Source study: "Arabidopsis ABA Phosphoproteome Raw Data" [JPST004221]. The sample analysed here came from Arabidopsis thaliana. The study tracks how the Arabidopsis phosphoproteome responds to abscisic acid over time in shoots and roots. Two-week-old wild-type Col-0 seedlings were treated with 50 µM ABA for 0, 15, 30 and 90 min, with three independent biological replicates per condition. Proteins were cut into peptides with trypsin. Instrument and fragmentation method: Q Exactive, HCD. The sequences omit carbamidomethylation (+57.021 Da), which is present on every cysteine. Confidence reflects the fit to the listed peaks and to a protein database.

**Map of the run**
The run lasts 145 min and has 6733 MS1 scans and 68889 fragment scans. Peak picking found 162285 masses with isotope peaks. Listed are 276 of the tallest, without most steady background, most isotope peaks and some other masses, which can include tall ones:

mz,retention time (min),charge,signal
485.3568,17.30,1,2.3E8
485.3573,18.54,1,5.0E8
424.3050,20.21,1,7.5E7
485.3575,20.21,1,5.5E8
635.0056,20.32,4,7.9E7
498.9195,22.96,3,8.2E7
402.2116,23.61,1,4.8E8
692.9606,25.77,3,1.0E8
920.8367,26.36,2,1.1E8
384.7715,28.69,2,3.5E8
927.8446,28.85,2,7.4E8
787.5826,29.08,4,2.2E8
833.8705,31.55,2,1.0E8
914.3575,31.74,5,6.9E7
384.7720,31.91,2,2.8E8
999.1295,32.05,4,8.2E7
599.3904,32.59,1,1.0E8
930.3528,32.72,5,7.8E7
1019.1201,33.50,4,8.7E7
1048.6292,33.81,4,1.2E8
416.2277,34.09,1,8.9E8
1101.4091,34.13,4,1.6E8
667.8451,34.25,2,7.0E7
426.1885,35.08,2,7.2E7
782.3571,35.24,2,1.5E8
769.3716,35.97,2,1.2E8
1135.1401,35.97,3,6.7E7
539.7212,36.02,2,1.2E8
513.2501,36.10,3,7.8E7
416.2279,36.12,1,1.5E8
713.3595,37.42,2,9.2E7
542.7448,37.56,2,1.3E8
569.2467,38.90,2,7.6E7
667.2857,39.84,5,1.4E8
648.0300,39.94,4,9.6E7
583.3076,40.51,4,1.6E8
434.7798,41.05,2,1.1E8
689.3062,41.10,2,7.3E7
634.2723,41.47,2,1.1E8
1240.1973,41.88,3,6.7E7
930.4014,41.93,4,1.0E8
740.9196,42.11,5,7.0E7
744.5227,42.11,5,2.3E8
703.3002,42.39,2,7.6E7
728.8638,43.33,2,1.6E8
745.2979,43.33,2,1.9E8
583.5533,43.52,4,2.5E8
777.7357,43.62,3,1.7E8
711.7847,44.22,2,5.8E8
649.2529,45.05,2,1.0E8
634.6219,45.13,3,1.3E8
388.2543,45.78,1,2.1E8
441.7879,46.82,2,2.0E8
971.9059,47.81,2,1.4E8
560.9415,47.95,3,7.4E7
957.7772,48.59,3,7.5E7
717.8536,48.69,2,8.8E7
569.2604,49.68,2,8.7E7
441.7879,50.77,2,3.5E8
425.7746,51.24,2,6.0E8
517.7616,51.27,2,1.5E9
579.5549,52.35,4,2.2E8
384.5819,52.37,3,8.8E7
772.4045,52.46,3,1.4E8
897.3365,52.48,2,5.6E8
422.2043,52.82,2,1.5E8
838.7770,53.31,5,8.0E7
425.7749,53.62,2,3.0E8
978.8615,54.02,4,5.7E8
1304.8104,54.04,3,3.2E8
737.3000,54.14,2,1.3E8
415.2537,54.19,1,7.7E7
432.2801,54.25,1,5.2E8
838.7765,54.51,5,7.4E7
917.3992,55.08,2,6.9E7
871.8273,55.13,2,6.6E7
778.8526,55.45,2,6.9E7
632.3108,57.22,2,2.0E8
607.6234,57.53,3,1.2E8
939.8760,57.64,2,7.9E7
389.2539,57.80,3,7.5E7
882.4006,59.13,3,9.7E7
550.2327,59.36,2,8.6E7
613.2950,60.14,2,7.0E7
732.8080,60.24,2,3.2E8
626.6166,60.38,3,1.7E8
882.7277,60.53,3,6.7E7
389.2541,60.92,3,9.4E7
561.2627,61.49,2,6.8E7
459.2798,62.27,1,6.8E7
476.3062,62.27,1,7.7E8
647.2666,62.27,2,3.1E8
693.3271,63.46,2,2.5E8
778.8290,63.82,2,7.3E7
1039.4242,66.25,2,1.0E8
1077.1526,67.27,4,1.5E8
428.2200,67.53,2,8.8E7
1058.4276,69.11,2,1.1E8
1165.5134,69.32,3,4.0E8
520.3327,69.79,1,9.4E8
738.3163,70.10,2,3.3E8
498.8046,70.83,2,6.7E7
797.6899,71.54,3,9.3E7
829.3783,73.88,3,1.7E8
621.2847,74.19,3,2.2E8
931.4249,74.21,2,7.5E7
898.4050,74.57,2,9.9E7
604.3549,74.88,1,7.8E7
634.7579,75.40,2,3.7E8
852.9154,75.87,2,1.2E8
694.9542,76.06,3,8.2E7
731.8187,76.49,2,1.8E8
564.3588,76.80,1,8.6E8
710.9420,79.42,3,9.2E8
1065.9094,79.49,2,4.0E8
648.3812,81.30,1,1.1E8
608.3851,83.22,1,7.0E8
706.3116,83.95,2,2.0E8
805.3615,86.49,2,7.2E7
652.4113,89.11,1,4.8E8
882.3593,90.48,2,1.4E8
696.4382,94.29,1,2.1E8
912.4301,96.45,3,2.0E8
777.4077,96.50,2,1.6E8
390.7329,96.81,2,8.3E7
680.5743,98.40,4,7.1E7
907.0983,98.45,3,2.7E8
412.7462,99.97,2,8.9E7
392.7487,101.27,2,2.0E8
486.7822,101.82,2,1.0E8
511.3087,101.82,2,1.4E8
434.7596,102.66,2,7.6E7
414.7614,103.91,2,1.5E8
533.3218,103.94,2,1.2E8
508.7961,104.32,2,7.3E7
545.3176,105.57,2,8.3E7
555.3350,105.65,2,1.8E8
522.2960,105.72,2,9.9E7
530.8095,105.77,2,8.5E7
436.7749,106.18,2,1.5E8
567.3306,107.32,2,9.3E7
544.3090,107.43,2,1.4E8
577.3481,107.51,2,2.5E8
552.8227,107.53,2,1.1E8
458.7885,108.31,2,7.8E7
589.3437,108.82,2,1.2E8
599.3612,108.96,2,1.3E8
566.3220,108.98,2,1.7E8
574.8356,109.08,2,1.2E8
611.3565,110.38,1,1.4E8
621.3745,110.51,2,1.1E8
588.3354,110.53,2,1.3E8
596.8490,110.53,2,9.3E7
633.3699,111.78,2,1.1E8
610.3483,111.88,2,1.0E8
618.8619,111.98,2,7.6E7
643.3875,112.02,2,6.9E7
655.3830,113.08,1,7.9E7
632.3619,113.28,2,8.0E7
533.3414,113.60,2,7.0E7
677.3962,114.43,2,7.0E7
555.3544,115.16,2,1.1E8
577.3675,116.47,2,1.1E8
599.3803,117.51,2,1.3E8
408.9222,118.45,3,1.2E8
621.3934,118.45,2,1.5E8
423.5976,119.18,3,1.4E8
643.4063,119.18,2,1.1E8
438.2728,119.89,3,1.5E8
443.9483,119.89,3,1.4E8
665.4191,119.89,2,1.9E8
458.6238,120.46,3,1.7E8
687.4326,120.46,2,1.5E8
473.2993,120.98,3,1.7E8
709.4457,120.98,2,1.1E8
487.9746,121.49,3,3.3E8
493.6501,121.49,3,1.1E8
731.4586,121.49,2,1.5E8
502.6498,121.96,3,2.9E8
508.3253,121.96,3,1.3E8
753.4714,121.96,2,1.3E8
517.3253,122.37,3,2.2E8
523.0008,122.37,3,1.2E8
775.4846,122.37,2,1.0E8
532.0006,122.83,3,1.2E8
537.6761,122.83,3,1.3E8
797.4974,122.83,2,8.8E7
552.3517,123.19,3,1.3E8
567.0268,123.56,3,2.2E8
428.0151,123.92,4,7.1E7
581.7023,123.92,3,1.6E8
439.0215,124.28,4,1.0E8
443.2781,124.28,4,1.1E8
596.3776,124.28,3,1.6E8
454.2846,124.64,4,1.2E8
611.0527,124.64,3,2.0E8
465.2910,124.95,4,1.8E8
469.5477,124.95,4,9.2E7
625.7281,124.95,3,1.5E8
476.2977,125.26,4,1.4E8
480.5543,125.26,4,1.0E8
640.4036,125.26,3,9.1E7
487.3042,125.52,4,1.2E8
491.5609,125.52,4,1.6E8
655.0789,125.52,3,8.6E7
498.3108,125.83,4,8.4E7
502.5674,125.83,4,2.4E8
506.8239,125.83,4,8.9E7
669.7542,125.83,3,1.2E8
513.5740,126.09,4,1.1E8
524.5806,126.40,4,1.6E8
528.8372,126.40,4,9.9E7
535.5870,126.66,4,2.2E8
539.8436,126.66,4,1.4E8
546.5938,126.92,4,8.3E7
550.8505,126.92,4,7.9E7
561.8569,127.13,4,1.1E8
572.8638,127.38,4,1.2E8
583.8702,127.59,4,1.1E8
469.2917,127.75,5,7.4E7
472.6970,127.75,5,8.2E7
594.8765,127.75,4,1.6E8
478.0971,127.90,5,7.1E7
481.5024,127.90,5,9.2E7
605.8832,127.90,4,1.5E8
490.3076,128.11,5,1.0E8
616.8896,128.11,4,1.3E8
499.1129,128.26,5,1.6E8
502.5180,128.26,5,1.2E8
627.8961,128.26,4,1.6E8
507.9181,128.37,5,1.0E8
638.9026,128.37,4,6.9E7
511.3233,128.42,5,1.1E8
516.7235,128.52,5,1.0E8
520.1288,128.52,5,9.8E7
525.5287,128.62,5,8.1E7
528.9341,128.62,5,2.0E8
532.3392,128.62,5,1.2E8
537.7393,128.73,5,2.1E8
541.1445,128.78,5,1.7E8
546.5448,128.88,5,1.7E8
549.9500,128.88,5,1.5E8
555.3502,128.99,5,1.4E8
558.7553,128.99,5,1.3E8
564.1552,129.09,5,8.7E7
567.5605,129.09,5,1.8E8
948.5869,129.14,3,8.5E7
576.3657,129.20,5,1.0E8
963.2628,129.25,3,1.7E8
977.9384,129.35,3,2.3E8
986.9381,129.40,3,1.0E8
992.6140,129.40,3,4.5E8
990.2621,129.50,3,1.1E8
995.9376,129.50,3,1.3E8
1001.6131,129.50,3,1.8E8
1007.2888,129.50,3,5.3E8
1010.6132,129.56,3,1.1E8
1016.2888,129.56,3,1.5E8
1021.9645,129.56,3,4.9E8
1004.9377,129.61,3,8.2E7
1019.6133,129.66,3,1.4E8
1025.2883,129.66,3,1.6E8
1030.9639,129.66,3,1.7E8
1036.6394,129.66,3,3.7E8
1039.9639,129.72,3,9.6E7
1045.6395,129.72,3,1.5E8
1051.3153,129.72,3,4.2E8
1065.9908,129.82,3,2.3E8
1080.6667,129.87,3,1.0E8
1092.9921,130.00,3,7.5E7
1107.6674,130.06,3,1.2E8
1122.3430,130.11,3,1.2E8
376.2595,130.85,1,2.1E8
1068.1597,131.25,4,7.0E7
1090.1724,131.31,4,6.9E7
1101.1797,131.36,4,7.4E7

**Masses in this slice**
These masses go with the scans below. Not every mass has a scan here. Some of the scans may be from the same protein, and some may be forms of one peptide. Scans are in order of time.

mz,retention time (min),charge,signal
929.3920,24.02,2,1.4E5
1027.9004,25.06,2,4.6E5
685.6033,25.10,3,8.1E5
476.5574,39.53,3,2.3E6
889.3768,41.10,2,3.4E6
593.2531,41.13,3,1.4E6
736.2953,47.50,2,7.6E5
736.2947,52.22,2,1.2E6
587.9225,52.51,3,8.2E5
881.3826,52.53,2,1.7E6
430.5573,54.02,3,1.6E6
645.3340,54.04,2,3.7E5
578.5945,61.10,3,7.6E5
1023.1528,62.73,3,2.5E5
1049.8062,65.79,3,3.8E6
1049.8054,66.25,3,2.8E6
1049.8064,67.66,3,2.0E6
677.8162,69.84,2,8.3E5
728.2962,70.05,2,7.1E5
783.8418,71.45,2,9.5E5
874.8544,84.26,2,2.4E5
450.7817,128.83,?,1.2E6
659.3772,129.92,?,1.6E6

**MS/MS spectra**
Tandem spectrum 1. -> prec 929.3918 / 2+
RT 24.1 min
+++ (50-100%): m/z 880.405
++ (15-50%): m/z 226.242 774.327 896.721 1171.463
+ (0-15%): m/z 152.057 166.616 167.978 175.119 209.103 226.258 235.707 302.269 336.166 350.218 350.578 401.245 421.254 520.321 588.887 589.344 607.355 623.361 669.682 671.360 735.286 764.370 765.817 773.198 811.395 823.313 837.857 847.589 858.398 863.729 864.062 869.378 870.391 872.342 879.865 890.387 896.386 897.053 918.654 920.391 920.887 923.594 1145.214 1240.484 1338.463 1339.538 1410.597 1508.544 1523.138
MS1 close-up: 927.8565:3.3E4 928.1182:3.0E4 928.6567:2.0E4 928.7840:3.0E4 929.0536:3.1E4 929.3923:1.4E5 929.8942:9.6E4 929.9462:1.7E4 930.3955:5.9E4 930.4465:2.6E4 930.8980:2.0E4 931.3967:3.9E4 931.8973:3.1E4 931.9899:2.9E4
Candidate: IVHAVS[+79.9663]PSDHSNDEDR (fairly confident) / IVHAVSPS[+79.9663]DHSNDEDR (doubtful)
From: At1g01440 (At1g01440, Q6NQ63)
Peak labels for the first candidate:
mz,ion
175.119,y1
209.103,int. HA
350.218,b3
421.254,b4
520.321,b5
589.344,b6-H3PO4
735.286,y6
774.327,y14-H3PO4²⁺
823.313,y14²⁺
872.342,y7
880.405,prec-H3PO4²⁺
920.391,prec-H2O²⁺
920.887,prec-NH3²⁺
1171.463,y10
1240.484,y11-H3PO4
1338.463,y11
1339.538,y12-H3PO4
1410.597,y13-H3PO4
1508.544,y13

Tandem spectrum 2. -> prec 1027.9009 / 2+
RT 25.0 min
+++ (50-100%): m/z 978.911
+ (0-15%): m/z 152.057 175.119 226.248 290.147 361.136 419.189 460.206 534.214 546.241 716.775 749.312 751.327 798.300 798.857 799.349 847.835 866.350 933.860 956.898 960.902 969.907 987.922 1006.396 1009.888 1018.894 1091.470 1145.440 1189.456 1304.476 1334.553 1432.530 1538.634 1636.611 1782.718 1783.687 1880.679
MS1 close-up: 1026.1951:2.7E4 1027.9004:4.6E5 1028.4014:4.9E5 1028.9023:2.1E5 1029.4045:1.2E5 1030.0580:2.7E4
Candidate: TSGDVYGADTGSS[+79.9663]RSDEDR (doubtful) / TSGDVYGADTGS[+79.9663]SRSDEDR (doubtful) / TSGDVYGADT[+79.9663]GSSRSDEDR (doubtful) / TSGDVYGADTGSSRS[+79.9663]DEDR (doubtful)
From: At1g01440 (At1g01440, Q6NQ63)
Peak labels for the first candidate:
mz,ion
175.119,y1
290.147,y2
361.136,b4
419.189,y3
460.206,b5
534.214,y4
546.241,y10-H3PO4²⁺
716.775,y13²⁺
749.312,y14-H3PO4²⁺
751.327,b8
798.300,y14²⁺
798.857,y15-H3PO4²⁺
847.835,y15²⁺
866.350,b9
933.860,y17²⁺
978.911,prec-H3PO4²⁺
1018.894,prec-H2O²⁺
1091.470,y10-H3PO4
1189.456,y10
1304.476,y11
1334.553,y13-H3PO4
1432.530,y13
1538.634,b16-H3PO4
1636.611,b16
1782.718,b18-H3PO4
1880.679,b18

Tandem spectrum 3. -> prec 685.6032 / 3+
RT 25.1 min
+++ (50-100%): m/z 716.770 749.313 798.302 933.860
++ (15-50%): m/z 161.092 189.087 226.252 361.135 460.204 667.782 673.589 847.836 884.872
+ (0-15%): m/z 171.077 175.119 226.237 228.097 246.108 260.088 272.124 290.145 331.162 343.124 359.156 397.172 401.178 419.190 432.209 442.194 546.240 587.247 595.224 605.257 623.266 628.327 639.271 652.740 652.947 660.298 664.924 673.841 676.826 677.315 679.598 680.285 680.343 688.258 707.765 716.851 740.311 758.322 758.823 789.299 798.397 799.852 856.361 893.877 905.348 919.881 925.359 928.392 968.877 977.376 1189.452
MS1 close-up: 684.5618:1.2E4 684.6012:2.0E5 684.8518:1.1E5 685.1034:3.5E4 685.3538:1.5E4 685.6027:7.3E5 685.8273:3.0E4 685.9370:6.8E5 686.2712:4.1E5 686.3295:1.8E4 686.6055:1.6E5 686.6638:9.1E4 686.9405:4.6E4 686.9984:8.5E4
Candidate: TSGDVYGADTGSSRS[+79.9663]DEDR (doubtful) / TSGDVYGADTGSS[+79.9663]RSDEDR (doubtful) / TSGDVYGADTGS[+79.9663]SRSDEDR (doubtful) / TSGDVYGADT[+79.9663]GSSRSDEDR (doubtful)
From: At1g01440 (At1g01440, Q6NQ63)
Peak labels for the first candidate:
mz,ion
161.092,a2
171.077,b2-H2O
175.119,y1
189.087,b2
228.097,b3-H2O
246.108,b3
260.088,int. SGD
272.124,int. GDV
290.145,y2
343.124,b4-H2O
359.156,int. SGDV
361.135,b4
401.178,y3-H2O
419.190,y3
432.209,a5
442.194,b5-H2O
460.204,b5
546.240,y10-H3PO4²⁺
595.224,y10²⁺
605.257,b6-H2O
623.266,b6
639.271,y12-H3PO4²⁺
652.740,y11²⁺
652.947,prec-H3PO4³⁺
667.782,y13-H3PO4²⁺
679.598,prec-H2O³⁺
680.285,b7
688.258,y12²⁺
707.765,y13-H2O²⁺
716.770,y13²⁺
749.313,y14-H3PO4²⁺
789.299,y14-H2O²⁺
798.302,y14²⁺
847.836,y15²⁺
856.361,y16-H3PO4²⁺
884.872,y17-H3PO4²⁺
905.348,y16²⁺
928.392,y18-H3PO4²⁺
933.860,y17²⁺
977.376,y18²⁺
1189.452,y10

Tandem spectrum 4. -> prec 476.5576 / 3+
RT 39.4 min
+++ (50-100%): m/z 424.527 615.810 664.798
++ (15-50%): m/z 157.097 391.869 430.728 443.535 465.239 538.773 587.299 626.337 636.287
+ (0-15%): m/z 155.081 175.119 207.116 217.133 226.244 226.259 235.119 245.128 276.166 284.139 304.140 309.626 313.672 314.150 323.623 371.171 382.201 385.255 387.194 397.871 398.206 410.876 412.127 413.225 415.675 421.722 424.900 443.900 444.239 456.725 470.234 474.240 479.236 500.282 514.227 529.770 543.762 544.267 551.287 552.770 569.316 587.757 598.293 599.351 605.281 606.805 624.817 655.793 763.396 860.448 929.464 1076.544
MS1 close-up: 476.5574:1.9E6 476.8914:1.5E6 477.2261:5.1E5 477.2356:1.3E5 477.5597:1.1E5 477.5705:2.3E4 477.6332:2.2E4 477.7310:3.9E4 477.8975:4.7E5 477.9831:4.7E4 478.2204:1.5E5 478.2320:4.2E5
Candidate: VGPFS[+79.9663]PHGGVHTR (confident)
From: At1g01440 (At1g01440, Q6NQ63)
Peak labels:
mz,ion
155.081,int. GP
157.097,b2
175.119,y1
207.116,y3²⁺
217.133,int. PF-CO
235.119,int. PH
245.128,int. PF
276.166,y2
313.672,y6²⁺
382.201,y7²⁺
412.127,int. PFS[+79.9663]
413.225,y3
421.722,y8-H2O²⁺
424.527,y11³⁺
430.728,y8²⁺
443.535,y12³⁺
443.900,prec-H3PO4³⁺
465.239,y9-H3PO4²⁺
470.234,b5-H3PO4
514.227,y9²⁺
538.773,y10-H3PO4²⁺
569.316,y5
587.299,y11-H3PO4²⁺
587.757,y10²⁺
615.810,y12-H3PO4²⁺
626.337,y6
636.287,y11²⁺
655.793,y12-H2O²⁺
664.798,y12²⁺
763.396,y7
860.448,y8
929.464,y9-H3PO4
1076.544,y10-H3PO4

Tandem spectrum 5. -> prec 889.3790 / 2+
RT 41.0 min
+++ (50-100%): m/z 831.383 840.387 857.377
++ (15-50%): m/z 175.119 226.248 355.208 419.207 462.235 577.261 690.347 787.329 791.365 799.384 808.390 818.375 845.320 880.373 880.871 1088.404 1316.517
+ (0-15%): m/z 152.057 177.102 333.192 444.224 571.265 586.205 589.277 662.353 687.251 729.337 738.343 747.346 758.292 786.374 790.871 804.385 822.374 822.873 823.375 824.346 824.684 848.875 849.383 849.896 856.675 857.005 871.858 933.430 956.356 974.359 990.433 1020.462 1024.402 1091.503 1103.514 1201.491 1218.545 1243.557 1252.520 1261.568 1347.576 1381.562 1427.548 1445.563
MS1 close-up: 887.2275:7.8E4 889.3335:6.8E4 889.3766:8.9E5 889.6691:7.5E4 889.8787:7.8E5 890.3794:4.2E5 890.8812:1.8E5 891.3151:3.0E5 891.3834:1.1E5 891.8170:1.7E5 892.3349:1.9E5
Candidate: GFKEDLNESATS[+79.9663]PM[+15.9949]R (confident)
From: At1g01440 (At1g01440, Q6NQ63)
Peak labels:
mz,ion
175.119,y1
177.102,a2
333.192,b3
355.208,y3-CH4SO
419.207,y3
444.224,b4-H2O
462.235,b4
577.261,b5
586.205,y4
589.277,y5-H3PO4
662.353,a6
687.251,y5
690.347,b6
738.343,y13-H3PO4²⁺
747.346,y7-H3PO4
758.292,y6
786.374,b7-H2O
787.329,y13²⁺
804.385,b7
840.387,prec-H3PO4²⁺
845.320,y7
857.377,prec-CH4SO²⁺
880.373,prec-H2O²⁺
880.871,prec-NH3²⁺
933.430,b8
956.356,y8-H2O
974.359,y8
990.433,y9-H3PO4
1020.462,b9
1024.402,y9-CH4SO
1088.404,y9
1091.503,b10
1103.514,y10-H3PO4
1201.491,y10
1218.545,y11-H3PO4
1252.520,y11-CH4SO
1261.568,b12-H3PO4
1316.517,y11
1347.576,y12-H3PO4
1381.562,y12-CH4SO
1427.548,y12-H2O
1445.563,y12

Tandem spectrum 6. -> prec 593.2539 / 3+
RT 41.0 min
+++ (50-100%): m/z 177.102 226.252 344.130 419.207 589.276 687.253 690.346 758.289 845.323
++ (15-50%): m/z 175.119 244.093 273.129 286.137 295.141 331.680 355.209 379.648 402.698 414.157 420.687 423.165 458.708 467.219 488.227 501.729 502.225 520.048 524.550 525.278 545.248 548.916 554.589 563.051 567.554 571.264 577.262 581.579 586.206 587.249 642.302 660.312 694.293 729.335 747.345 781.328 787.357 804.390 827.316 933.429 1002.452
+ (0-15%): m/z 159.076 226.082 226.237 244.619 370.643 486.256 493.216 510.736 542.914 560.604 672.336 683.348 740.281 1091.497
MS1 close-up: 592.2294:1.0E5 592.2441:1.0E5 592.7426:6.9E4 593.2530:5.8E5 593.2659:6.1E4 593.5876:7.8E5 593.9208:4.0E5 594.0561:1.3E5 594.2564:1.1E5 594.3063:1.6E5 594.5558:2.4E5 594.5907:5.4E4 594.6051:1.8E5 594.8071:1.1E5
The same neutral mass as scan 5, at another charge and at about the same time. Shared peaks include that scan's b8, b10, y1, y3, y4, y5, y6 and y7.
Candidate: GFKEDLNESATS[+79.9663]PM[+15.9949]R (confident)
From: At1g01440 (At1g01440, Q6NQ63)
Peak labels:
mz,ion
159.076,int. SA
175.119,y1
177.102,a2
226.082,int. NE-H2O
244.093,int. NE
244.619,y4-H3PO4²⁺
295.141,y5-H3PO4²⁺
344.130,y5²⁺
355.209,y3-CH4SO
370.643,y6-H2O²⁺
379.648,y6²⁺
402.698,b7²⁺
414.157,y7-H2O²⁺
419.207,y3
423.165,y7²⁺
458.708,b8-NH3²⁺
467.219,b8²⁺
486.256,int. KEDL
488.227,y4-H3PO4
501.729,b9-H2O²⁺
502.225,b9-NH3²⁺
510.736,b9²⁺
577.262,b5
586.206,y4
587.249,prec-H2O³⁺
589.276,y5-H3PO4
660.312,y6-H3PO4
672.336,b6-H2O
687.253,y5
690.346,b6
694.293,y6-CH4SO
740.281,y6-H2O
747.345,y7-H3PO4
758.289,y6
781.328,y7-CH4SO
787.357,b7-NH3
804.390,b7
827.316,y7-H2O
845.323,y7
933.429,b8
1002.452,b9-H2O
1091.497,b10

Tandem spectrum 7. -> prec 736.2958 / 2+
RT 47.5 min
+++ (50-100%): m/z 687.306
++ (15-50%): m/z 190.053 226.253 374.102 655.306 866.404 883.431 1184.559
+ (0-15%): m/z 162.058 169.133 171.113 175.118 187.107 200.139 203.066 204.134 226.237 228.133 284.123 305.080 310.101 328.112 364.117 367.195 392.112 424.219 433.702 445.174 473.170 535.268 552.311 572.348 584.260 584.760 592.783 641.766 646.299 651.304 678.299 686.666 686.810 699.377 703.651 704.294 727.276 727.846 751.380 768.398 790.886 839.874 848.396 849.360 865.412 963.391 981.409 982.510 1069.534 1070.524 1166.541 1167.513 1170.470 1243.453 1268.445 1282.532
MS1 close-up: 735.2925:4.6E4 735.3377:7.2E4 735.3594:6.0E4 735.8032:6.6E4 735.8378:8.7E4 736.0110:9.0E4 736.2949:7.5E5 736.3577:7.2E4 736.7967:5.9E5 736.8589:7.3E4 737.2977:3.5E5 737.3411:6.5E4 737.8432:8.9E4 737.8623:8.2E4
Candidate: no reliable match

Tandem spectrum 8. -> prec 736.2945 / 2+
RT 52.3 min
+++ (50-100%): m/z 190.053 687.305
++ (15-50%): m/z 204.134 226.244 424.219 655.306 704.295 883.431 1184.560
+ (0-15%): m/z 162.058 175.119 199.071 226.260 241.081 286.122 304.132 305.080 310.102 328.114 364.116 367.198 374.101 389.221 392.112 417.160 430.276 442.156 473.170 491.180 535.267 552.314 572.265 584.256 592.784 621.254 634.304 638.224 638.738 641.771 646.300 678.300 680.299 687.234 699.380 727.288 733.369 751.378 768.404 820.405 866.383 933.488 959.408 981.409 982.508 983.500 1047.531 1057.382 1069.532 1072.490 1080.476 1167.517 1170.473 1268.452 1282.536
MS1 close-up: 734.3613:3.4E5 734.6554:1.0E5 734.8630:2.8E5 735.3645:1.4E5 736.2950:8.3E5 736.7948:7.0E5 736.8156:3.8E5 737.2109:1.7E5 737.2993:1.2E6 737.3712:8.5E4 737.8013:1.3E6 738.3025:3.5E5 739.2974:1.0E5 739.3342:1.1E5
Candidate: no peptide assigned

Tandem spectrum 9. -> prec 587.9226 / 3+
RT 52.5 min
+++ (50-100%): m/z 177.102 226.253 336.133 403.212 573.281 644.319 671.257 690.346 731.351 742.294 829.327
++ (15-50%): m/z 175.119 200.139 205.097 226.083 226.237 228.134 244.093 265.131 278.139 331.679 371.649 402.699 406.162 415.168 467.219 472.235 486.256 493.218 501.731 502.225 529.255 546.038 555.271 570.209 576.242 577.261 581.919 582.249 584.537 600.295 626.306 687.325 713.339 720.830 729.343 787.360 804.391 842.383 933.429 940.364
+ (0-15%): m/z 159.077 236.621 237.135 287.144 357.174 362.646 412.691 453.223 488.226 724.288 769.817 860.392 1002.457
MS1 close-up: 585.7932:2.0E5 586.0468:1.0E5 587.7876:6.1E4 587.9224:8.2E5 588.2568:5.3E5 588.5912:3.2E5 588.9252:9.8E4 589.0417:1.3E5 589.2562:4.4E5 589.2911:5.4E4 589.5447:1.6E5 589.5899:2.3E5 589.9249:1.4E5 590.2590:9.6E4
Against scan 6, this peptide measures about 15.99 Da lighter. Shared peaks include that scan's b5, b6, b7, b7²⁺, b8, b8²⁺ and y1. Moved by the same mass, divided by the ion's charge: that scan's y3 to 403.212, y4 to 570.209, y5 to 671.257, y5²⁺ to 336.133, y6 to 742.294.
Candidate: GFKEDLNESATS[+79.9663]PMR (confident)
From: At1g01440 (At1g01440, Q6NQ63)
Peak labels:
mz,ion
159.077,int. SA
175.119,y1
177.102,a2
200.139,int. LN-CO
205.097,b2
226.083,int. NE-H2O
228.134,int. LN
236.621,y4-H3PO4²⁺
244.093,int. NE
287.144,y5-H3PO4²⁺
336.133,y5²⁺
357.174,int. LNE
362.646,y6-H2O²⁺
371.649,y6²⁺
402.699,b7²⁺
403.212,y3
406.162,y7-H2O²⁺
415.168,y7²⁺
467.219,b8²⁺
472.235,y4-H3PO4
486.256,int. KEDL
501.731,b9-H2O²⁺
502.225,b9-NH3²⁺
570.209,y4
573.281,y5-H3PO4
577.261,b5
581.919,prec-H2O³⁺
582.249,prec-NH3³⁺
644.319,y6-H3PO4
671.257,y5
690.346,b6
724.288,y6-H2O
731.351,y7-H3PO4
742.294,y6
787.360,b7-NH3
804.391,b7
829.327,y7
860.392,y8-H3PO4
933.429,b8
940.364,y8-H2O
1002.457,b9-H2O

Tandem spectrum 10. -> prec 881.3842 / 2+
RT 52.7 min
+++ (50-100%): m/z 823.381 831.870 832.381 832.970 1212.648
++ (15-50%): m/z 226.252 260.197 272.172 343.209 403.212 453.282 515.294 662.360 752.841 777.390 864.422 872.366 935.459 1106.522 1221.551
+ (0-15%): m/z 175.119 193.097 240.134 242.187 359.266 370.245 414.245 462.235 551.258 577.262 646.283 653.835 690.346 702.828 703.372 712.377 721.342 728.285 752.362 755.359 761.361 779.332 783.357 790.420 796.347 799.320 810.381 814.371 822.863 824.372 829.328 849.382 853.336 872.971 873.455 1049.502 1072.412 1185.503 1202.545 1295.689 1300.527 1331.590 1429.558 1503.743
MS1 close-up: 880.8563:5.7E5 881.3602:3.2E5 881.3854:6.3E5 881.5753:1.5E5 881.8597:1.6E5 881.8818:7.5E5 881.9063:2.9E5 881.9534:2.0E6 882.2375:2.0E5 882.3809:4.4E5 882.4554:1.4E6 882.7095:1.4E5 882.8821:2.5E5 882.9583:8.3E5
The same neutral mass as scan 9, at another charge and at about the same time. Recurring here: that scan's b5, b6, y1, y3 and y7.
Candidate: GFKEDLNESATS[+79.9663]PMR (tentative) / GFKEDLNES[+79.9663]ATSPMR (doubtful) / GFKEDLNESAT[+79.9663]SPMR (doubtful)
From: At1g01440 (At1g01440, Q6NQ63)
Peak labels for the first candidate:
mz,ion
175.119,y1
403.212,y3
462.235,b4
577.262,b5
690.346,b6
779.332,y13²⁺
829.328,y7
872.366,prec-H2O²⁺
1072.412,y9
1185.503,y10
1202.545,y11-H3PO4
1300.527,y11
1331.590,y12-H3PO4
1429.558,y12

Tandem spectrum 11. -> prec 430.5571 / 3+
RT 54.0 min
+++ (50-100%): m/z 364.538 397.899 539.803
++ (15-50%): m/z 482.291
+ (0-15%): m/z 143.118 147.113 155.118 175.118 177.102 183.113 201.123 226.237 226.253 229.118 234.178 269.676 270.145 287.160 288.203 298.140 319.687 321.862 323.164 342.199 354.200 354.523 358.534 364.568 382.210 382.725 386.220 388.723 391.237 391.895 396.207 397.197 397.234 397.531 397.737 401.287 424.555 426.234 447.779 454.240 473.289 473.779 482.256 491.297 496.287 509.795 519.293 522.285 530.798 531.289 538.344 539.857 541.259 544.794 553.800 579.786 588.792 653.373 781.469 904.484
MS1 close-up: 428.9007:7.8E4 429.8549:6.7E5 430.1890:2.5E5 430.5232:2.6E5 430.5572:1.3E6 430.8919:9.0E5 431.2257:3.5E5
Candidate: LDS[+79.9663]IKDHLLR (confident)
From: At1g01440 (At1g01440, Q6NQ63)
Peak labels:
mz,ion
175.118,y1
201.123,a2
229.118,b2
269.676,y4²⁺
288.203,y2
298.140,b3-H3PO4
354.523,y8³⁺
382.725,y6-NH3²⁺
391.237,y6²⁺
396.207,b7-H3PO4²⁺
397.899,prec-H3PO4³⁺
401.287,y3
424.555,prec-H2O³⁺
447.779,y7²⁺
482.291,y8-H3PO4²⁺
538.344,y4
539.803,y9-H3PO4²⁺
579.786,y9-H2O²⁺
588.792,y9²⁺
653.373,y5
781.469,y6
904.484,b8-H3PO4

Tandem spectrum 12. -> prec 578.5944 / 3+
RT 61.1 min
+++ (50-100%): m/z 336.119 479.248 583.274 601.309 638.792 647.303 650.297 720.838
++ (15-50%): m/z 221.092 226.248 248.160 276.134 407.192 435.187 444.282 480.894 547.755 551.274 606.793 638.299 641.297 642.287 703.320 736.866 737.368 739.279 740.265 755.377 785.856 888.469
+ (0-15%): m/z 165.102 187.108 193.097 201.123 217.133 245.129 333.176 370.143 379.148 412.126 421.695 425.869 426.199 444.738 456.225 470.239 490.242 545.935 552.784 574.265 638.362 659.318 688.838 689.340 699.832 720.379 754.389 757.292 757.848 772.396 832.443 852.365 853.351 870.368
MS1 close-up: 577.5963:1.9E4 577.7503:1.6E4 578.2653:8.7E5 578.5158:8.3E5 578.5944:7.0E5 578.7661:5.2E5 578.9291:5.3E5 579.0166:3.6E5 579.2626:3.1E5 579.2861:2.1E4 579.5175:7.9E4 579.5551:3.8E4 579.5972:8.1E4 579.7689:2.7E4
Candidate: YGDVPFS[+79.9663]PALHHGEK (confident)
From: At1g01440 (At1g01440, Q6NQ63)
Peak labels:
mz,ion
193.097,a2
221.092,b2
333.176,y3
336.119,b3
407.192,a4
412.126,int. PFS[+79.9663]
435.187,b4
444.738,y8²⁺
470.239,y4
479.248,y9-H3PO4²⁺
545.935,prec-H3PO4³⁺
552.784,y10-H3PO4²⁺
601.309,y11-H3PO4²⁺
641.297,y11-H2O²⁺
650.297,y11²⁺
699.832,y12²⁺
720.379,y6
736.866,y14-H3PO4²⁺
737.368,y14-H3PO4²⁺ iso1
785.856,y14²⁺
888.469,y8

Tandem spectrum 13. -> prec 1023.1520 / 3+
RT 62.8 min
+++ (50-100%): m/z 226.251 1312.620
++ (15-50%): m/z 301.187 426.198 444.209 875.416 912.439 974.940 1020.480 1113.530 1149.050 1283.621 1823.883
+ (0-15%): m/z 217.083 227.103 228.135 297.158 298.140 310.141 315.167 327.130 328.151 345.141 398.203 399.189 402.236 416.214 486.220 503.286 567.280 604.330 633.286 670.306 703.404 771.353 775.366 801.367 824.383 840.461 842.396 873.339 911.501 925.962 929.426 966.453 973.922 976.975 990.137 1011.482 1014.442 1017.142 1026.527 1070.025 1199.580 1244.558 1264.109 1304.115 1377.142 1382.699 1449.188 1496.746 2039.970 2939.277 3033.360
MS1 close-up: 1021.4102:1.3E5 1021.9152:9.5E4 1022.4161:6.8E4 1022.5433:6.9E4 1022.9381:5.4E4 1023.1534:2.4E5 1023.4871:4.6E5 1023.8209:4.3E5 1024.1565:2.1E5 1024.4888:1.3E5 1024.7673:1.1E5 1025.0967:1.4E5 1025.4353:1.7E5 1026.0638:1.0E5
Candidate: VAGSEPETASVSEPTENVEQDAHVTTTPGK (confident)
From: Membrane steroid-binding protein 1 (MSBP1, Q9XFM6)
Peak labels:
mz,ion
217.083,int. SE
227.103,int. EP
228.135,b3
297.158,b4-H2O
301.187,y3
310.141,int. PET-H2O
315.167,b4
327.130,int. TEN-H2O
328.151,int. PET
345.141,int. TEN
399.189,int. PETA
402.236,y4
416.214,a5
426.198,b5-H2O
444.209,b5
486.220,int. PETAS
503.286,y5
604.330,y6
670.306,b7
703.404,y7
771.353,b8
824.383,b9-H2O
840.461,y8
842.396,b9
911.501,y9
912.439,y17²⁺
929.426,b10
966.453,y28³⁺
976.975,y18²⁺
990.137,y29³⁺
1011.482,y19-H2O²⁺
1017.142,prec-H2O³⁺
1020.480,y19²⁺
1026.527,y10
1070.025,y20²⁺
1113.530,y21²⁺
1149.050,y22²⁺
1199.580,y23²⁺
1244.558,b13
1264.109,y24²⁺
1283.621,y12
1304.115,y25-NH3²⁺
1312.620,y25²⁺
1377.142,y26²⁺
1382.699,y13
1449.188,y28²⁺
1496.746,y14
1823.883,y17
2039.970,y19

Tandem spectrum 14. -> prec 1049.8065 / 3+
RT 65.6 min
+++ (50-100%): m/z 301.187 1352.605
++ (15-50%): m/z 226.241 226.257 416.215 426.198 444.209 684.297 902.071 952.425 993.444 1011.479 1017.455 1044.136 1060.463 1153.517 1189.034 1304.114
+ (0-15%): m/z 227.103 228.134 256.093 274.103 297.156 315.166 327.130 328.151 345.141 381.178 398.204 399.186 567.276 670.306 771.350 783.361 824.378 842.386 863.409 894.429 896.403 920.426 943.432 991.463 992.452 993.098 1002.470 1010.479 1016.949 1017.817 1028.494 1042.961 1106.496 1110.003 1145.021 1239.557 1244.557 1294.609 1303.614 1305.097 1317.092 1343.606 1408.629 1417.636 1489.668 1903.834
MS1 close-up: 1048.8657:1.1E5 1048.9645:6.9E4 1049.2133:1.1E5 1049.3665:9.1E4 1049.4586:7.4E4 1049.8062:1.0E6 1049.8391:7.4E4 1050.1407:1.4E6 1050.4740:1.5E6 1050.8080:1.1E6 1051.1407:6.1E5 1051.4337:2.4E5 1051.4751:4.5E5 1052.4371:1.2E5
Against scan 13, this peptide measures about 79.96 Da heavier. The peaks in common include that scan's b3, b4, b5, b7, b8, b9, b13 and y3. Shifted by that mass: scan 13's y6 to 684.297, y7 to 783.361, y8 to 920.426, y9 to 991.463, y10 to 1106.496.
Candidate: VAGSEPETASVSEPTENVEQDAHVTTT[+79.9663]PGK (tentative) / VAGSEPETASVSEPTENVEQDAHVT[+79.9663]TTPGK (doubtful) / VAGSEPETASVSEPTENVEQDAHVTT[+79.9663]TPGK (doubtful)
From: Membrane steroid-binding protein 1 (MSBP1, Q9XFM6)
Peak labels for the first candidate:
mz,ion
227.103,int. EP
228.134,b3
256.093,int. GSE-H2O
274.103,int. GSE
297.156,b4-H2O
301.187,y3
315.166,b4
327.130,int. TEN-H2O
328.151,int. PET
345.141,int. TEN
399.186,int. PETA
416.215,a5
426.198,b5-H2O
444.209,b5
670.306,b7
684.297,y6
771.350,b8
783.361,y7
824.378,b9-H2O
842.386,b9
920.426,y8
943.432,y17-H2O²⁺
952.425,y17²⁺
991.463,y9
993.098,y28³⁺
1010.479,b11-H2O
1011.479,y19-H3PO4²⁺
1016.949,y18²⁺
1017.455,y18²⁺ iso1
1028.494,b11
1044.136,prec-NH3³⁺
1060.463,y19²⁺
1106.496,y10
1110.003,y20²⁺
1153.517,y21²⁺
1189.034,y22²⁺
1239.557,y23²⁺
1244.557,b13
1303.614,y25-H3PO4²⁺
1304.114,y25-H3PO4²⁺ iso1
1343.606,y25-H2O²⁺
1352.605,y25²⁺
1903.834,y17

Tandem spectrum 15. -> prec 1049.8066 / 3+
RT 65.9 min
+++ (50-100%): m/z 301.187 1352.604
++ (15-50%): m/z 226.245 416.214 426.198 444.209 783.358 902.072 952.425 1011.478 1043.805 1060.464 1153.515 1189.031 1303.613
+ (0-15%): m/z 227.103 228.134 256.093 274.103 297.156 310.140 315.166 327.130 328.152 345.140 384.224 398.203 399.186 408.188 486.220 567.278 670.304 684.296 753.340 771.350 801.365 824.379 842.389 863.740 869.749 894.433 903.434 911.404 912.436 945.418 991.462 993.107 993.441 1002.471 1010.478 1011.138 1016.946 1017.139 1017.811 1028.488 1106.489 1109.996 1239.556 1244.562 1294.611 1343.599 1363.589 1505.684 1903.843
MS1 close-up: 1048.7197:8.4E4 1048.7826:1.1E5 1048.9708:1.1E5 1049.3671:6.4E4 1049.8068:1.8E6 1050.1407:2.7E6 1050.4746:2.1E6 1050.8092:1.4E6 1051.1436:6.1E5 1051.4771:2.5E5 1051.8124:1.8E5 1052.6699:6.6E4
Against scan 13, this peptide measures about 79.96 Da heavier. Recurring here: that scan's b3, b4, b5, b7, b8, b9, b13 and y3. Shifted by that mass: that scan's y6 to 684.296, y7 to 783.358, y9 to 991.462, y10 to 1106.489, y12 to 1363.589.
Candidate: VAGSEPETASVSEPTENVEQDAHVTTT[+79.9663]PGK (fairly confident) / VAGSEPETASVSEPTENVEQDAHVT[+79.9663]TTPGK (doubtful)
From: Membrane steroid-binding protein 1 (MSBP1, Q9XFM6)
Peak labels for the first candidate:
mz,ion
227.103,int. EP
228.134,b3
256.093,int. GSE-H2O
274.103,int. GSE
297.156,b4-H2O
301.187,y3
310.140,int. PET-H2O
315.166,b4
327.130,int. TEN-H2O
328.152,int. PET
345.140,int. TEN
384.224,y4-H3PO4
399.186,int. PETA
416.214,a5
426.198,b5-H2O
444.209,b5
486.220,int. PETAS
670.304,b7
684.296,y6
753.340,b8-H2O
771.350,b8
783.358,y7
824.379,b9-H2O
842.389,b9
903.434,y17-H3PO4²⁺
911.404,b10-H2O
952.425,y17²⁺
991.462,y9
993.107,y28³⁺
993.441,y28³⁺ iso1
1010.478,b11-H2O
1011.478,y19-H3PO4²⁺
1016.946,y18²⁺
1017.139,prec-H3PO4³⁺
1028.488,b11
1043.805,prec-H2O³⁺
1060.464,y19²⁺
1106.489,y10
1109.996,y20²⁺
1153.515,y21²⁺
1189.031,y22²⁺
1239.556,y23²⁺
1244.562,b13
1303.613,y25-H3PO4²⁺
1343.599,y25-H2O²⁺
1352.604,y25²⁺
1363.589,y12
1903.843,y17

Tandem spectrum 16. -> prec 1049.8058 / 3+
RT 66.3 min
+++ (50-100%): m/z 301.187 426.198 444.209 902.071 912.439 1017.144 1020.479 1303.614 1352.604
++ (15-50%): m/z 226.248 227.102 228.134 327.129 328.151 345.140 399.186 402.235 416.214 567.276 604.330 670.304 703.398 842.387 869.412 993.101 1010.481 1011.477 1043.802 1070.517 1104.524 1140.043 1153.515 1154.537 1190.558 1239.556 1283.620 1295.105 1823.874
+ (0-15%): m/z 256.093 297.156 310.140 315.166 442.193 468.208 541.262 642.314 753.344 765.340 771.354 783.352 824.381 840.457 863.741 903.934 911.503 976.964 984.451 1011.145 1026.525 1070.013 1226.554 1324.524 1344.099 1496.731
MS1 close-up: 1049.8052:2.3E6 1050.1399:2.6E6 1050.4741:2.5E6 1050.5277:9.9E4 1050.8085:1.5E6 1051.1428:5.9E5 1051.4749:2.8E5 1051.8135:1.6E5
The same precursor as scan 15 and at about the same time. A modification may sit on another residue here, which would move the fragments between the two sites. Shared peaks include scan 15's b7, b8, b9, y3, y21²⁺, y23²⁺, y25²⁺ and y28³⁺.
Candidate: VAGSEPETAS[+79.9663]VSEPTENVEQDAHVTTTPGK (fairly confident) / VAGSEPETASVS[+79.9663]EPTENVEQDAHVTTTPGK (doubtful)
From: Membrane steroid-binding protein 1 (MSBP1, Q9XFM6)
Peak labels for the first candidate:
mz,ion
227.102,int. EP
228.134,b3
297.156,b4-H2O
301.187,y3
310.140,int. PET-H2O
315.166,b4
327.129,int. TEN-H2O
328.151,int. PET
345.140,int. TEN
399.186,int. PETA
402.235,y4
416.214,a5
426.198,b5-H2O
442.193,int. PTEN
444.209,b5
541.262,b6
604.330,y6
642.314,y12²⁺
670.304,b7
703.398,y7
753.344,b8-H2O
771.354,b8
824.381,b9-H2O
840.457,y8
842.387,b9
903.934,y17-NH3²⁺
911.503,y9
912.439,y17²⁺
976.964,y18²⁺
993.101,y28³⁺
1010.481,b11-H3PO4
1011.477,y19-H2O²⁺
1017.144,prec-H3PO4³⁺
1020.479,y19²⁺
1026.525,y10
1043.802,prec-H2O³⁺
1070.013,y20²⁺
1070.517,y20²⁺ iso1
1104.524,y21-H3PO4²⁺
1140.043,y22-H3PO4²⁺
1153.515,y21²⁺
1190.558,y23-H3PO4²⁺
1226.554,b13-H3PO4
1239.556,y23²⁺
1283.620,y12
1303.614,y25-H3PO4²⁺
1324.524,b13
1344.099,y25-NH3²⁺
1352.604,y25²⁺
1496.731,y14
1823.874,y17

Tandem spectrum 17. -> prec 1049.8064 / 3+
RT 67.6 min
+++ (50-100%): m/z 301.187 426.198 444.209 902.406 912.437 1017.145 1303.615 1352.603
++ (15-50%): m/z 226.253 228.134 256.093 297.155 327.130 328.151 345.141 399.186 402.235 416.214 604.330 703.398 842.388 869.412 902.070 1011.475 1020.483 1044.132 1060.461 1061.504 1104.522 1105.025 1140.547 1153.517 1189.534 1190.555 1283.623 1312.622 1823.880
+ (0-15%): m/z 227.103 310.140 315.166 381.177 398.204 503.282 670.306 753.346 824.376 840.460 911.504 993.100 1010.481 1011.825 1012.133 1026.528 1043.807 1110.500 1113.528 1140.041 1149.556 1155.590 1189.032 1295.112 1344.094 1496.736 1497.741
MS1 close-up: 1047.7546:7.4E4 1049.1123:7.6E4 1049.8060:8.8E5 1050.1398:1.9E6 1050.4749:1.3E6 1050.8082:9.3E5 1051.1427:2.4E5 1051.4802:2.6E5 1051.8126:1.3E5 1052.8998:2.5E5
Same precursor as scan 15, but 2 min later. A modification may sit on another residue here, which would move the fragments between the two sites. The peaks in common include that scan's b7, b9, y3, y19²⁺, y21²⁺, y22²⁺, y25²⁺ and y28³⁺.
Candidate: VAGSEPETASVS[+79.9663]EPTENVEQDAHVTTTPGK (fairly confident)
From: Membrane steroid-binding protein 1 (MSBP1, Q9XFM6)
Peak labels:
mz,ion
227.103,int. EP
228.134,b3
297.155,b4-H2O
301.187,y3
310.140,int. PET-H2O
315.166,b4
327.130,int. TEN-H2O
328.151,int. PET
345.141,int. TEN
399.186,int. PETA
402.235,y4
416.214,a5
426.198,b5-H2O
444.209,b5
503.282,y5
604.330,y6
670.306,b7
703.398,y7
753.346,b8-H2O
824.376,b9-H2O
840.460,y8
842.388,b9
912.437,y17²⁺
993.100,y28³⁺
1010.481,b11-H2O
1011.475,y19-H3PO4²⁺
1017.145,prec-H3PO4³⁺
1026.528,y10
1043.807,prec-H2O³⁺
1044.132,prec-NH3³⁺
1060.461,y19²⁺
1104.522,y21-H3PO4²⁺
1105.025,y21-H3PO4²⁺ iso1
1140.041,y22-H3PO4²⁺
1140.547,y22-H3PO4²⁺ iso1
1153.517,y21²⁺
1189.032,y22²⁺
1189.534,y22²⁺ iso1
1283.623,y12
1303.615,y25-H3PO4²⁺
1344.094,y25-NH3²⁺
1352.603,y25²⁺
1496.736,y14
1497.741,y14 iso1
1823.880,y17

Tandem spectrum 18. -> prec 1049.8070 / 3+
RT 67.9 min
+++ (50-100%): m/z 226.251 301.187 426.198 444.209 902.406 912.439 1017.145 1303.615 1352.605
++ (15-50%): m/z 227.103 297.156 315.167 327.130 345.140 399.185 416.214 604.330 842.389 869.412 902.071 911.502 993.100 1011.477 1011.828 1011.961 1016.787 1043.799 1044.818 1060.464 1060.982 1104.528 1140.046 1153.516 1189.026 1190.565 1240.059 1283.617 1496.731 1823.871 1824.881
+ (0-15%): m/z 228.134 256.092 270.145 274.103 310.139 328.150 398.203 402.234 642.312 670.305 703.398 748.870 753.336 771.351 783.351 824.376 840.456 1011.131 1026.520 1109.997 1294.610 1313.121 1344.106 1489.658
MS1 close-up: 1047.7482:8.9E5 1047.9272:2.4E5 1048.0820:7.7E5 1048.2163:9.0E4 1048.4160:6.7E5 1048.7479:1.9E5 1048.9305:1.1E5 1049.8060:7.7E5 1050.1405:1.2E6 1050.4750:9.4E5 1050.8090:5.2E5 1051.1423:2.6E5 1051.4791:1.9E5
The same precursor as scan 15, but 2 min later. A modification may sit on another residue here, which would move the fragments between the two sites. Recurring here: scan 15's b9, y3, y19²⁺, y20²⁺, y21²⁺, y22²⁺, y25²⁺ and y28³⁺.
Candidate: VAGSEPETASVS[+79.9663]EPTENVEQDAHVTTTPGK (confident)
From: Membrane steroid-binding protein 1 (MSBP1, Q9XFM6)
Peak labels:
mz,ion
227.103,int. EP
228.134,b3
256.092,int. GSE-H2O
274.103,int. GSE
297.156,b4-H2O
301.187,y3
310.139,int. PET-H2O
315.167,b4
327.130,int. TEN-H2O
328.150,int. PET
345.140,int. TEN
399.185,int. PETA
402.234,y4
416.214,a5
426.198,b5-H2O
444.209,b5
604.330,y6
642.312,y12²⁺
670.305,b7
703.398,y7
748.870,y14²⁺
753.336,b8-H2O
771.351,b8
824.376,b9-H2O
840.456,y8
842.389,b9
911.502,y9
912.439,y17²⁺
993.100,y28³⁺
1011.477,y19-H3PO4²⁺
1016.787,y29³⁺
1017.145,prec-H3PO4³⁺
1026.520,y10
1043.799,prec-H2O³⁺
1060.464,y19²⁺
1104.528,y21-H3PO4²⁺
1109.997,y20²⁺
1140.046,y22-H3PO4²⁺
1153.516,y21²⁺
1189.026,y22²⁺
1190.565,y23-H3PO4²⁺
1283.617,y12
1303.615,y25-H3PO4²⁺
1352.605,y25²⁺
1496.731,y14
1823.871,y17
1824.881,y17 iso1

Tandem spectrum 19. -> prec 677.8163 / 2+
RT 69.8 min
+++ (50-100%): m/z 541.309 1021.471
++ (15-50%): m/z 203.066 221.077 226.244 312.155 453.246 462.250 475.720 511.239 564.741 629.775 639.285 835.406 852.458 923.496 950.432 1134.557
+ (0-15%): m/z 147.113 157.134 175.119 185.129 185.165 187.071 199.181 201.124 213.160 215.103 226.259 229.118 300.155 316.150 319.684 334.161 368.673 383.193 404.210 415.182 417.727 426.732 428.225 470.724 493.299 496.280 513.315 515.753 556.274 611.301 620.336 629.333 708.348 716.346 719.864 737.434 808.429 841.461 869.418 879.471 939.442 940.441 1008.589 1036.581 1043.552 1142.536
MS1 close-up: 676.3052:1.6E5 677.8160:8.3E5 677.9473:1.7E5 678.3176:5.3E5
Candidate: RTTS[+79.9663]LPVDAIDS (tentative) / RTT[+79.9663]SLPVDAIDS (doubtful) / RT[+79.9663]TSLPVDAIDS (doubtful)
From: Serine/threonine-protein kinase WNK1 (WNK1, Q9CAV6)
Peak labels for the first candidate:
mz,ion
157.134,int. AI-CO
185.129,int. AI
187.071,int. DA
201.124,int. ID-CO
203.066,y2-H2O
215.103,int. VD
221.077,y2
229.118,int. ID
300.155,int. DAI
312.155,int. PVD
316.150,y3-H2O
319.684,b6-H3PO4²⁺
334.161,y3
368.673,b6²⁺
383.193,int. PVDA
415.182,int. DAID
426.732,b8-H3PO4²⁺
428.225,b4-H3PO4
462.250,b9-H3PO4²⁺
475.720,b8²⁺
511.239,b9²⁺
541.309,b5-H3PO4
611.301,int. PVDAID
639.285,b5
716.346,y7
737.434,b7-H3PO4
835.406,b7
852.458,b8-H3PO4
923.496,b9-H3PO4
950.432,b8
1021.471,b9
1036.581,b10-H3PO4
1134.557,b10

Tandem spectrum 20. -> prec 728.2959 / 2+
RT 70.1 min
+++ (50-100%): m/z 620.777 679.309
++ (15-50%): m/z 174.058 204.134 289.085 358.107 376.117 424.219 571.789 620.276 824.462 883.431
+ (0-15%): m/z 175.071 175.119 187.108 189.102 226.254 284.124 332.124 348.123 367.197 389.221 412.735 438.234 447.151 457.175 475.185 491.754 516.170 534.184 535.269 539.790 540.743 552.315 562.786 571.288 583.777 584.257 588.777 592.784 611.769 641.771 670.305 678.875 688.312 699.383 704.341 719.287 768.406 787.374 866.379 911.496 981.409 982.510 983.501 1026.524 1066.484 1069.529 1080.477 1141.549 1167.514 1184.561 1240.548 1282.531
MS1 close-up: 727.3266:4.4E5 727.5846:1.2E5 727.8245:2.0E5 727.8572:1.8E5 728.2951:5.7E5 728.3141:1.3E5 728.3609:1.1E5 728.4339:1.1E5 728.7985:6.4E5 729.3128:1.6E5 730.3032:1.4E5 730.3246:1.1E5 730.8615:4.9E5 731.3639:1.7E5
Candidate: not identified

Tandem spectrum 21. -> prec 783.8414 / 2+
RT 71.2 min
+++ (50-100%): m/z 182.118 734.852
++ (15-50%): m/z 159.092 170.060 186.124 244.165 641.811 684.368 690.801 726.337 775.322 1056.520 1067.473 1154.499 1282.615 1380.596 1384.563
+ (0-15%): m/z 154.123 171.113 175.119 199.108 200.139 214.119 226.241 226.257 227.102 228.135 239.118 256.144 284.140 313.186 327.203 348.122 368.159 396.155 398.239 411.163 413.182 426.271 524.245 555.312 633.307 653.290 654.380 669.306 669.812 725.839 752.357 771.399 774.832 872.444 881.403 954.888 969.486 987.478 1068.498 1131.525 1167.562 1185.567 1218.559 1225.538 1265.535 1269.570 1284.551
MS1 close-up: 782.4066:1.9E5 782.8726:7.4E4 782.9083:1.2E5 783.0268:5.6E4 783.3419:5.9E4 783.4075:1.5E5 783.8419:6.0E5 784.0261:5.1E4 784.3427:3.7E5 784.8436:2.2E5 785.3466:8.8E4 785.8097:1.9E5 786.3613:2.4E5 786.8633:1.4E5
Candidate: WPESGEEVEIS[+79.9663]PK (confident)
From: Serine/threonine-protein kinase WNK1 (WNK1, Q9CAV6)
Peak labels:
mz,ion
159.092,imm(W)
199.108,int. PE-CO
227.102,int. PE
244.165,y2
256.144,a2
284.140,b2
313.186,y3-H3PO4
411.163,y3
413.182,b3
426.271,y4-H3PO4
524.245,y4
555.312,y5-H3PO4
641.811,y12-H3PO4²⁺
653.290,y5
654.380,y6-H3PO4
690.801,y12²⁺
734.852,prec-H3PO4²⁺
752.357,y6
774.832,prec-H2O²⁺
775.322,prec-NH3²⁺
881.403,y7
969.486,y9-H3PO4
1056.520,y10-H3PO4
1067.473,y9
1154.499,y10
1185.567,y11-H3PO4
1225.538,b11-H3PO4
1265.535,y11-H2O
1282.615,y12-H3PO4
1380.596,y12

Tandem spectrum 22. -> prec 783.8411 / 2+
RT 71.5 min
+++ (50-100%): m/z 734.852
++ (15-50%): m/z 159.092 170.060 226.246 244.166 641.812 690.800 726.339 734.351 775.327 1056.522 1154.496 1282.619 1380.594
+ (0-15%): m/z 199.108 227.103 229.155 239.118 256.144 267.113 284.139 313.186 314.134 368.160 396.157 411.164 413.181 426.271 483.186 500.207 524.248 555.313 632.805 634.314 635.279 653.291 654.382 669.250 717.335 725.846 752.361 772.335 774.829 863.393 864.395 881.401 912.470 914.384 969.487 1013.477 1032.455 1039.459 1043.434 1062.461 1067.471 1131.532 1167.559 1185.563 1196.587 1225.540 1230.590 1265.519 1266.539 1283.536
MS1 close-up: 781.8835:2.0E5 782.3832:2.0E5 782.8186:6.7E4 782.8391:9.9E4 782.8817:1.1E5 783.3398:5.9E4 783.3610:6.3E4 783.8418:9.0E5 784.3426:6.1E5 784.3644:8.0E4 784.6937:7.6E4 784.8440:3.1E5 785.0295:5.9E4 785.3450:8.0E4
Same precursor as scan 21 and at about the same time. Recurring here: scan 21's y4, y5, y6, y7, y9, y10, y12 and y12²⁺.
Candidate: WPESGEEVEIS[+79.9663]PK (confident)
From: Serine/threonine-protein kinase WNK1 (WNK1, Q9CAV6)
Peak labels:
mz,ion
159.092,imm(W)
199.108,int. PE-CO
227.103,int. PE
244.166,y2
256.144,a2
284.139,b2
313.186,y3-H3PO4
314.134,int. PES
411.164,y3
413.181,b3
426.271,y4-H3PO4
524.248,y4
555.313,y5-H3PO4
635.279,y5-H2O
641.812,y12-H3PO4²⁺
653.291,y5
654.382,y6-H3PO4
690.800,y12²⁺
734.351,y6-H2O
734.852,prec-H3PO4²⁺
752.361,y6
774.829,prec-H2O²⁺
775.327,prec-NH3²⁺
863.393,y7-H2O
881.401,y7
912.470,y8-H3PO4
914.384,b8
969.487,y9-H3PO4
1043.434,b9
1056.522,y10-H3PO4
1067.471,y9
1154.496,y10
1185.563,y11-H3PO4
1225.540,b11-H3PO4
1265.519,y11-H2O
1282.619,y12-H3PO4
1283.536,y11
1380.594,y12

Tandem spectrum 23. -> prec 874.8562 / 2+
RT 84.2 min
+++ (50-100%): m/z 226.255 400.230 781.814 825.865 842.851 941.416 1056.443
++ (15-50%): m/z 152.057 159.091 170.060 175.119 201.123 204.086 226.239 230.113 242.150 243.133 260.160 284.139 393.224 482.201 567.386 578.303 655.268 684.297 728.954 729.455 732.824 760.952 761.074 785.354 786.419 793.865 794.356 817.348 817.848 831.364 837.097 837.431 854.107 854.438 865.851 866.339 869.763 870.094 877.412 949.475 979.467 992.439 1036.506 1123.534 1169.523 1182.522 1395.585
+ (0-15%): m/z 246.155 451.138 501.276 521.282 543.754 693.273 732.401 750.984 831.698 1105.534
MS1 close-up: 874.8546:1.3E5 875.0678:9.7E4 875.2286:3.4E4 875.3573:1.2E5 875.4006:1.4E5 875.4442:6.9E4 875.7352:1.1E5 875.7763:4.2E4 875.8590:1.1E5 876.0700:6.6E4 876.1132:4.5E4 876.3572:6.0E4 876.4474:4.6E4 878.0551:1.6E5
Candidate: WPS[+79.9663]EIDSEM[+15.9949]GGAFAR (confident)
From: At1g01440 (At1g01440, Q6NQ63)
Peak labels:
mz,ion
159.091,imm(W)
175.119,y1
246.155,y2
284.139,b2
393.224,y3
451.138,b3
482.201,b4-H3PO4
521.282,y5
578.303,y6
684.297,y13-H3PO4²⁺
732.824,y14-H3PO4²⁺
781.814,y14²⁺
825.865,prec-H3PO4²⁺
842.851,prec-CH4SO²⁺
865.851,prec-H2O²⁺
866.339,prec-NH3²⁺
877.412,y9-CH4SO
941.416,y9
992.439,y10-CH4SO
1056.443,y10
1169.523,y11

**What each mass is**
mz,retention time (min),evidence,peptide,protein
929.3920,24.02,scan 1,IVHAVS[+79.9663]PSDHSNDEDR (site uncertain),At1g01440 (Q6NQ63)
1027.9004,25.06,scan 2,TSGDVYGADTGSS[+79.9663]RSDEDR (site uncertain),At1g01440 (Q6NQ63)
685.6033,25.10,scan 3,TSGDVYGADTGSSRS[+79.9663]DEDR (site uncertain),At1g01440 (Q6NQ63)
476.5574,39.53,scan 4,VGPFS[+79.9663]PHGGVHTR,At1g01440 (Q6NQ63)
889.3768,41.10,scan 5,GFKEDLNESATS[+79.9663]PM[+15.9949]R,At1g01440 (Q6NQ63)
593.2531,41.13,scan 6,GFKEDLNESATS[+79.9663]PM[+15.9949]R,At1g01440 (Q6NQ63)
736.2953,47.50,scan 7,no label,-
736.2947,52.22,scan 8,no label,-
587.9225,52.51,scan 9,GFKEDLNESATS[+79.9663]PMR,At1g01440 (Q6NQ63)
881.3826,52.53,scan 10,GFKEDLNESATS[+79.9663]PMR (site uncertain),At1g01440 (Q6NQ63)
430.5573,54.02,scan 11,LDS[+79.9663]IKDHLLR,At1g01440 (Q6NQ63)
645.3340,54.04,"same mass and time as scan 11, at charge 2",LDS[+79.9663]IKDHLLR,At1g01440 (Q6NQ63)
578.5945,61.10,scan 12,YGDVPFS[+79.9663]PALHHGEK,At1g01440 (Q6NQ63)
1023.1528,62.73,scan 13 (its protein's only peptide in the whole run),VAGSEPETASVSEPTENVEQDAHVTTTPGK,MSBP1 (rests on one peptide)
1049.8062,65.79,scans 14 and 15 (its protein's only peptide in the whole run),VAGSEPETASVSEPTENVEQDAHVTTT[+79.9663]PGK (site uncertain),MSBP1 (rests on one peptide)
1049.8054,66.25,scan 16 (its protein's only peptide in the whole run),VAGSEPETAS[+79.9663]VSEPTENVEQDAHVTTTPGK (site uncertain),MSBP1 (rests on one peptide)
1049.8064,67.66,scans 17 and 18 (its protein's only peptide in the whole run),VAGSEPETASVS[+79.9663]EPTENVEQDAHVTTTPGK,MSBP1 (rests on one peptide)
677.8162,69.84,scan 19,RTTS[+79.9663]LPVDAIDS (site uncertain),WNK1
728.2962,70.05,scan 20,no label,-
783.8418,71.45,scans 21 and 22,WPESGEEVEIS[+79.9663]PK,WNK1
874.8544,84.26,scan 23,WPS[+79.9663]EIDSEM[+15.9949]GGAFAR,At1g01440 (Q6NQ63)
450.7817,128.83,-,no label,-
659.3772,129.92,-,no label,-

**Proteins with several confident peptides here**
- Scans 1, 2, 3, 4, 5, 6, 9, 10, 11, 12 and 23: 7 peptides of At1g01440 (At1g01440, Q6NQ63). These scans cover residues 3-36, 92-101, 214-256 and 370-385 of its 664 residues.
- Scans 19, 21 and 22: 2 peptides of Serine/threonine-protein kinase WNK1 (WNK1, Q9CAV6). These scans cover residues 645-657 and 689-700 of its 700 residues.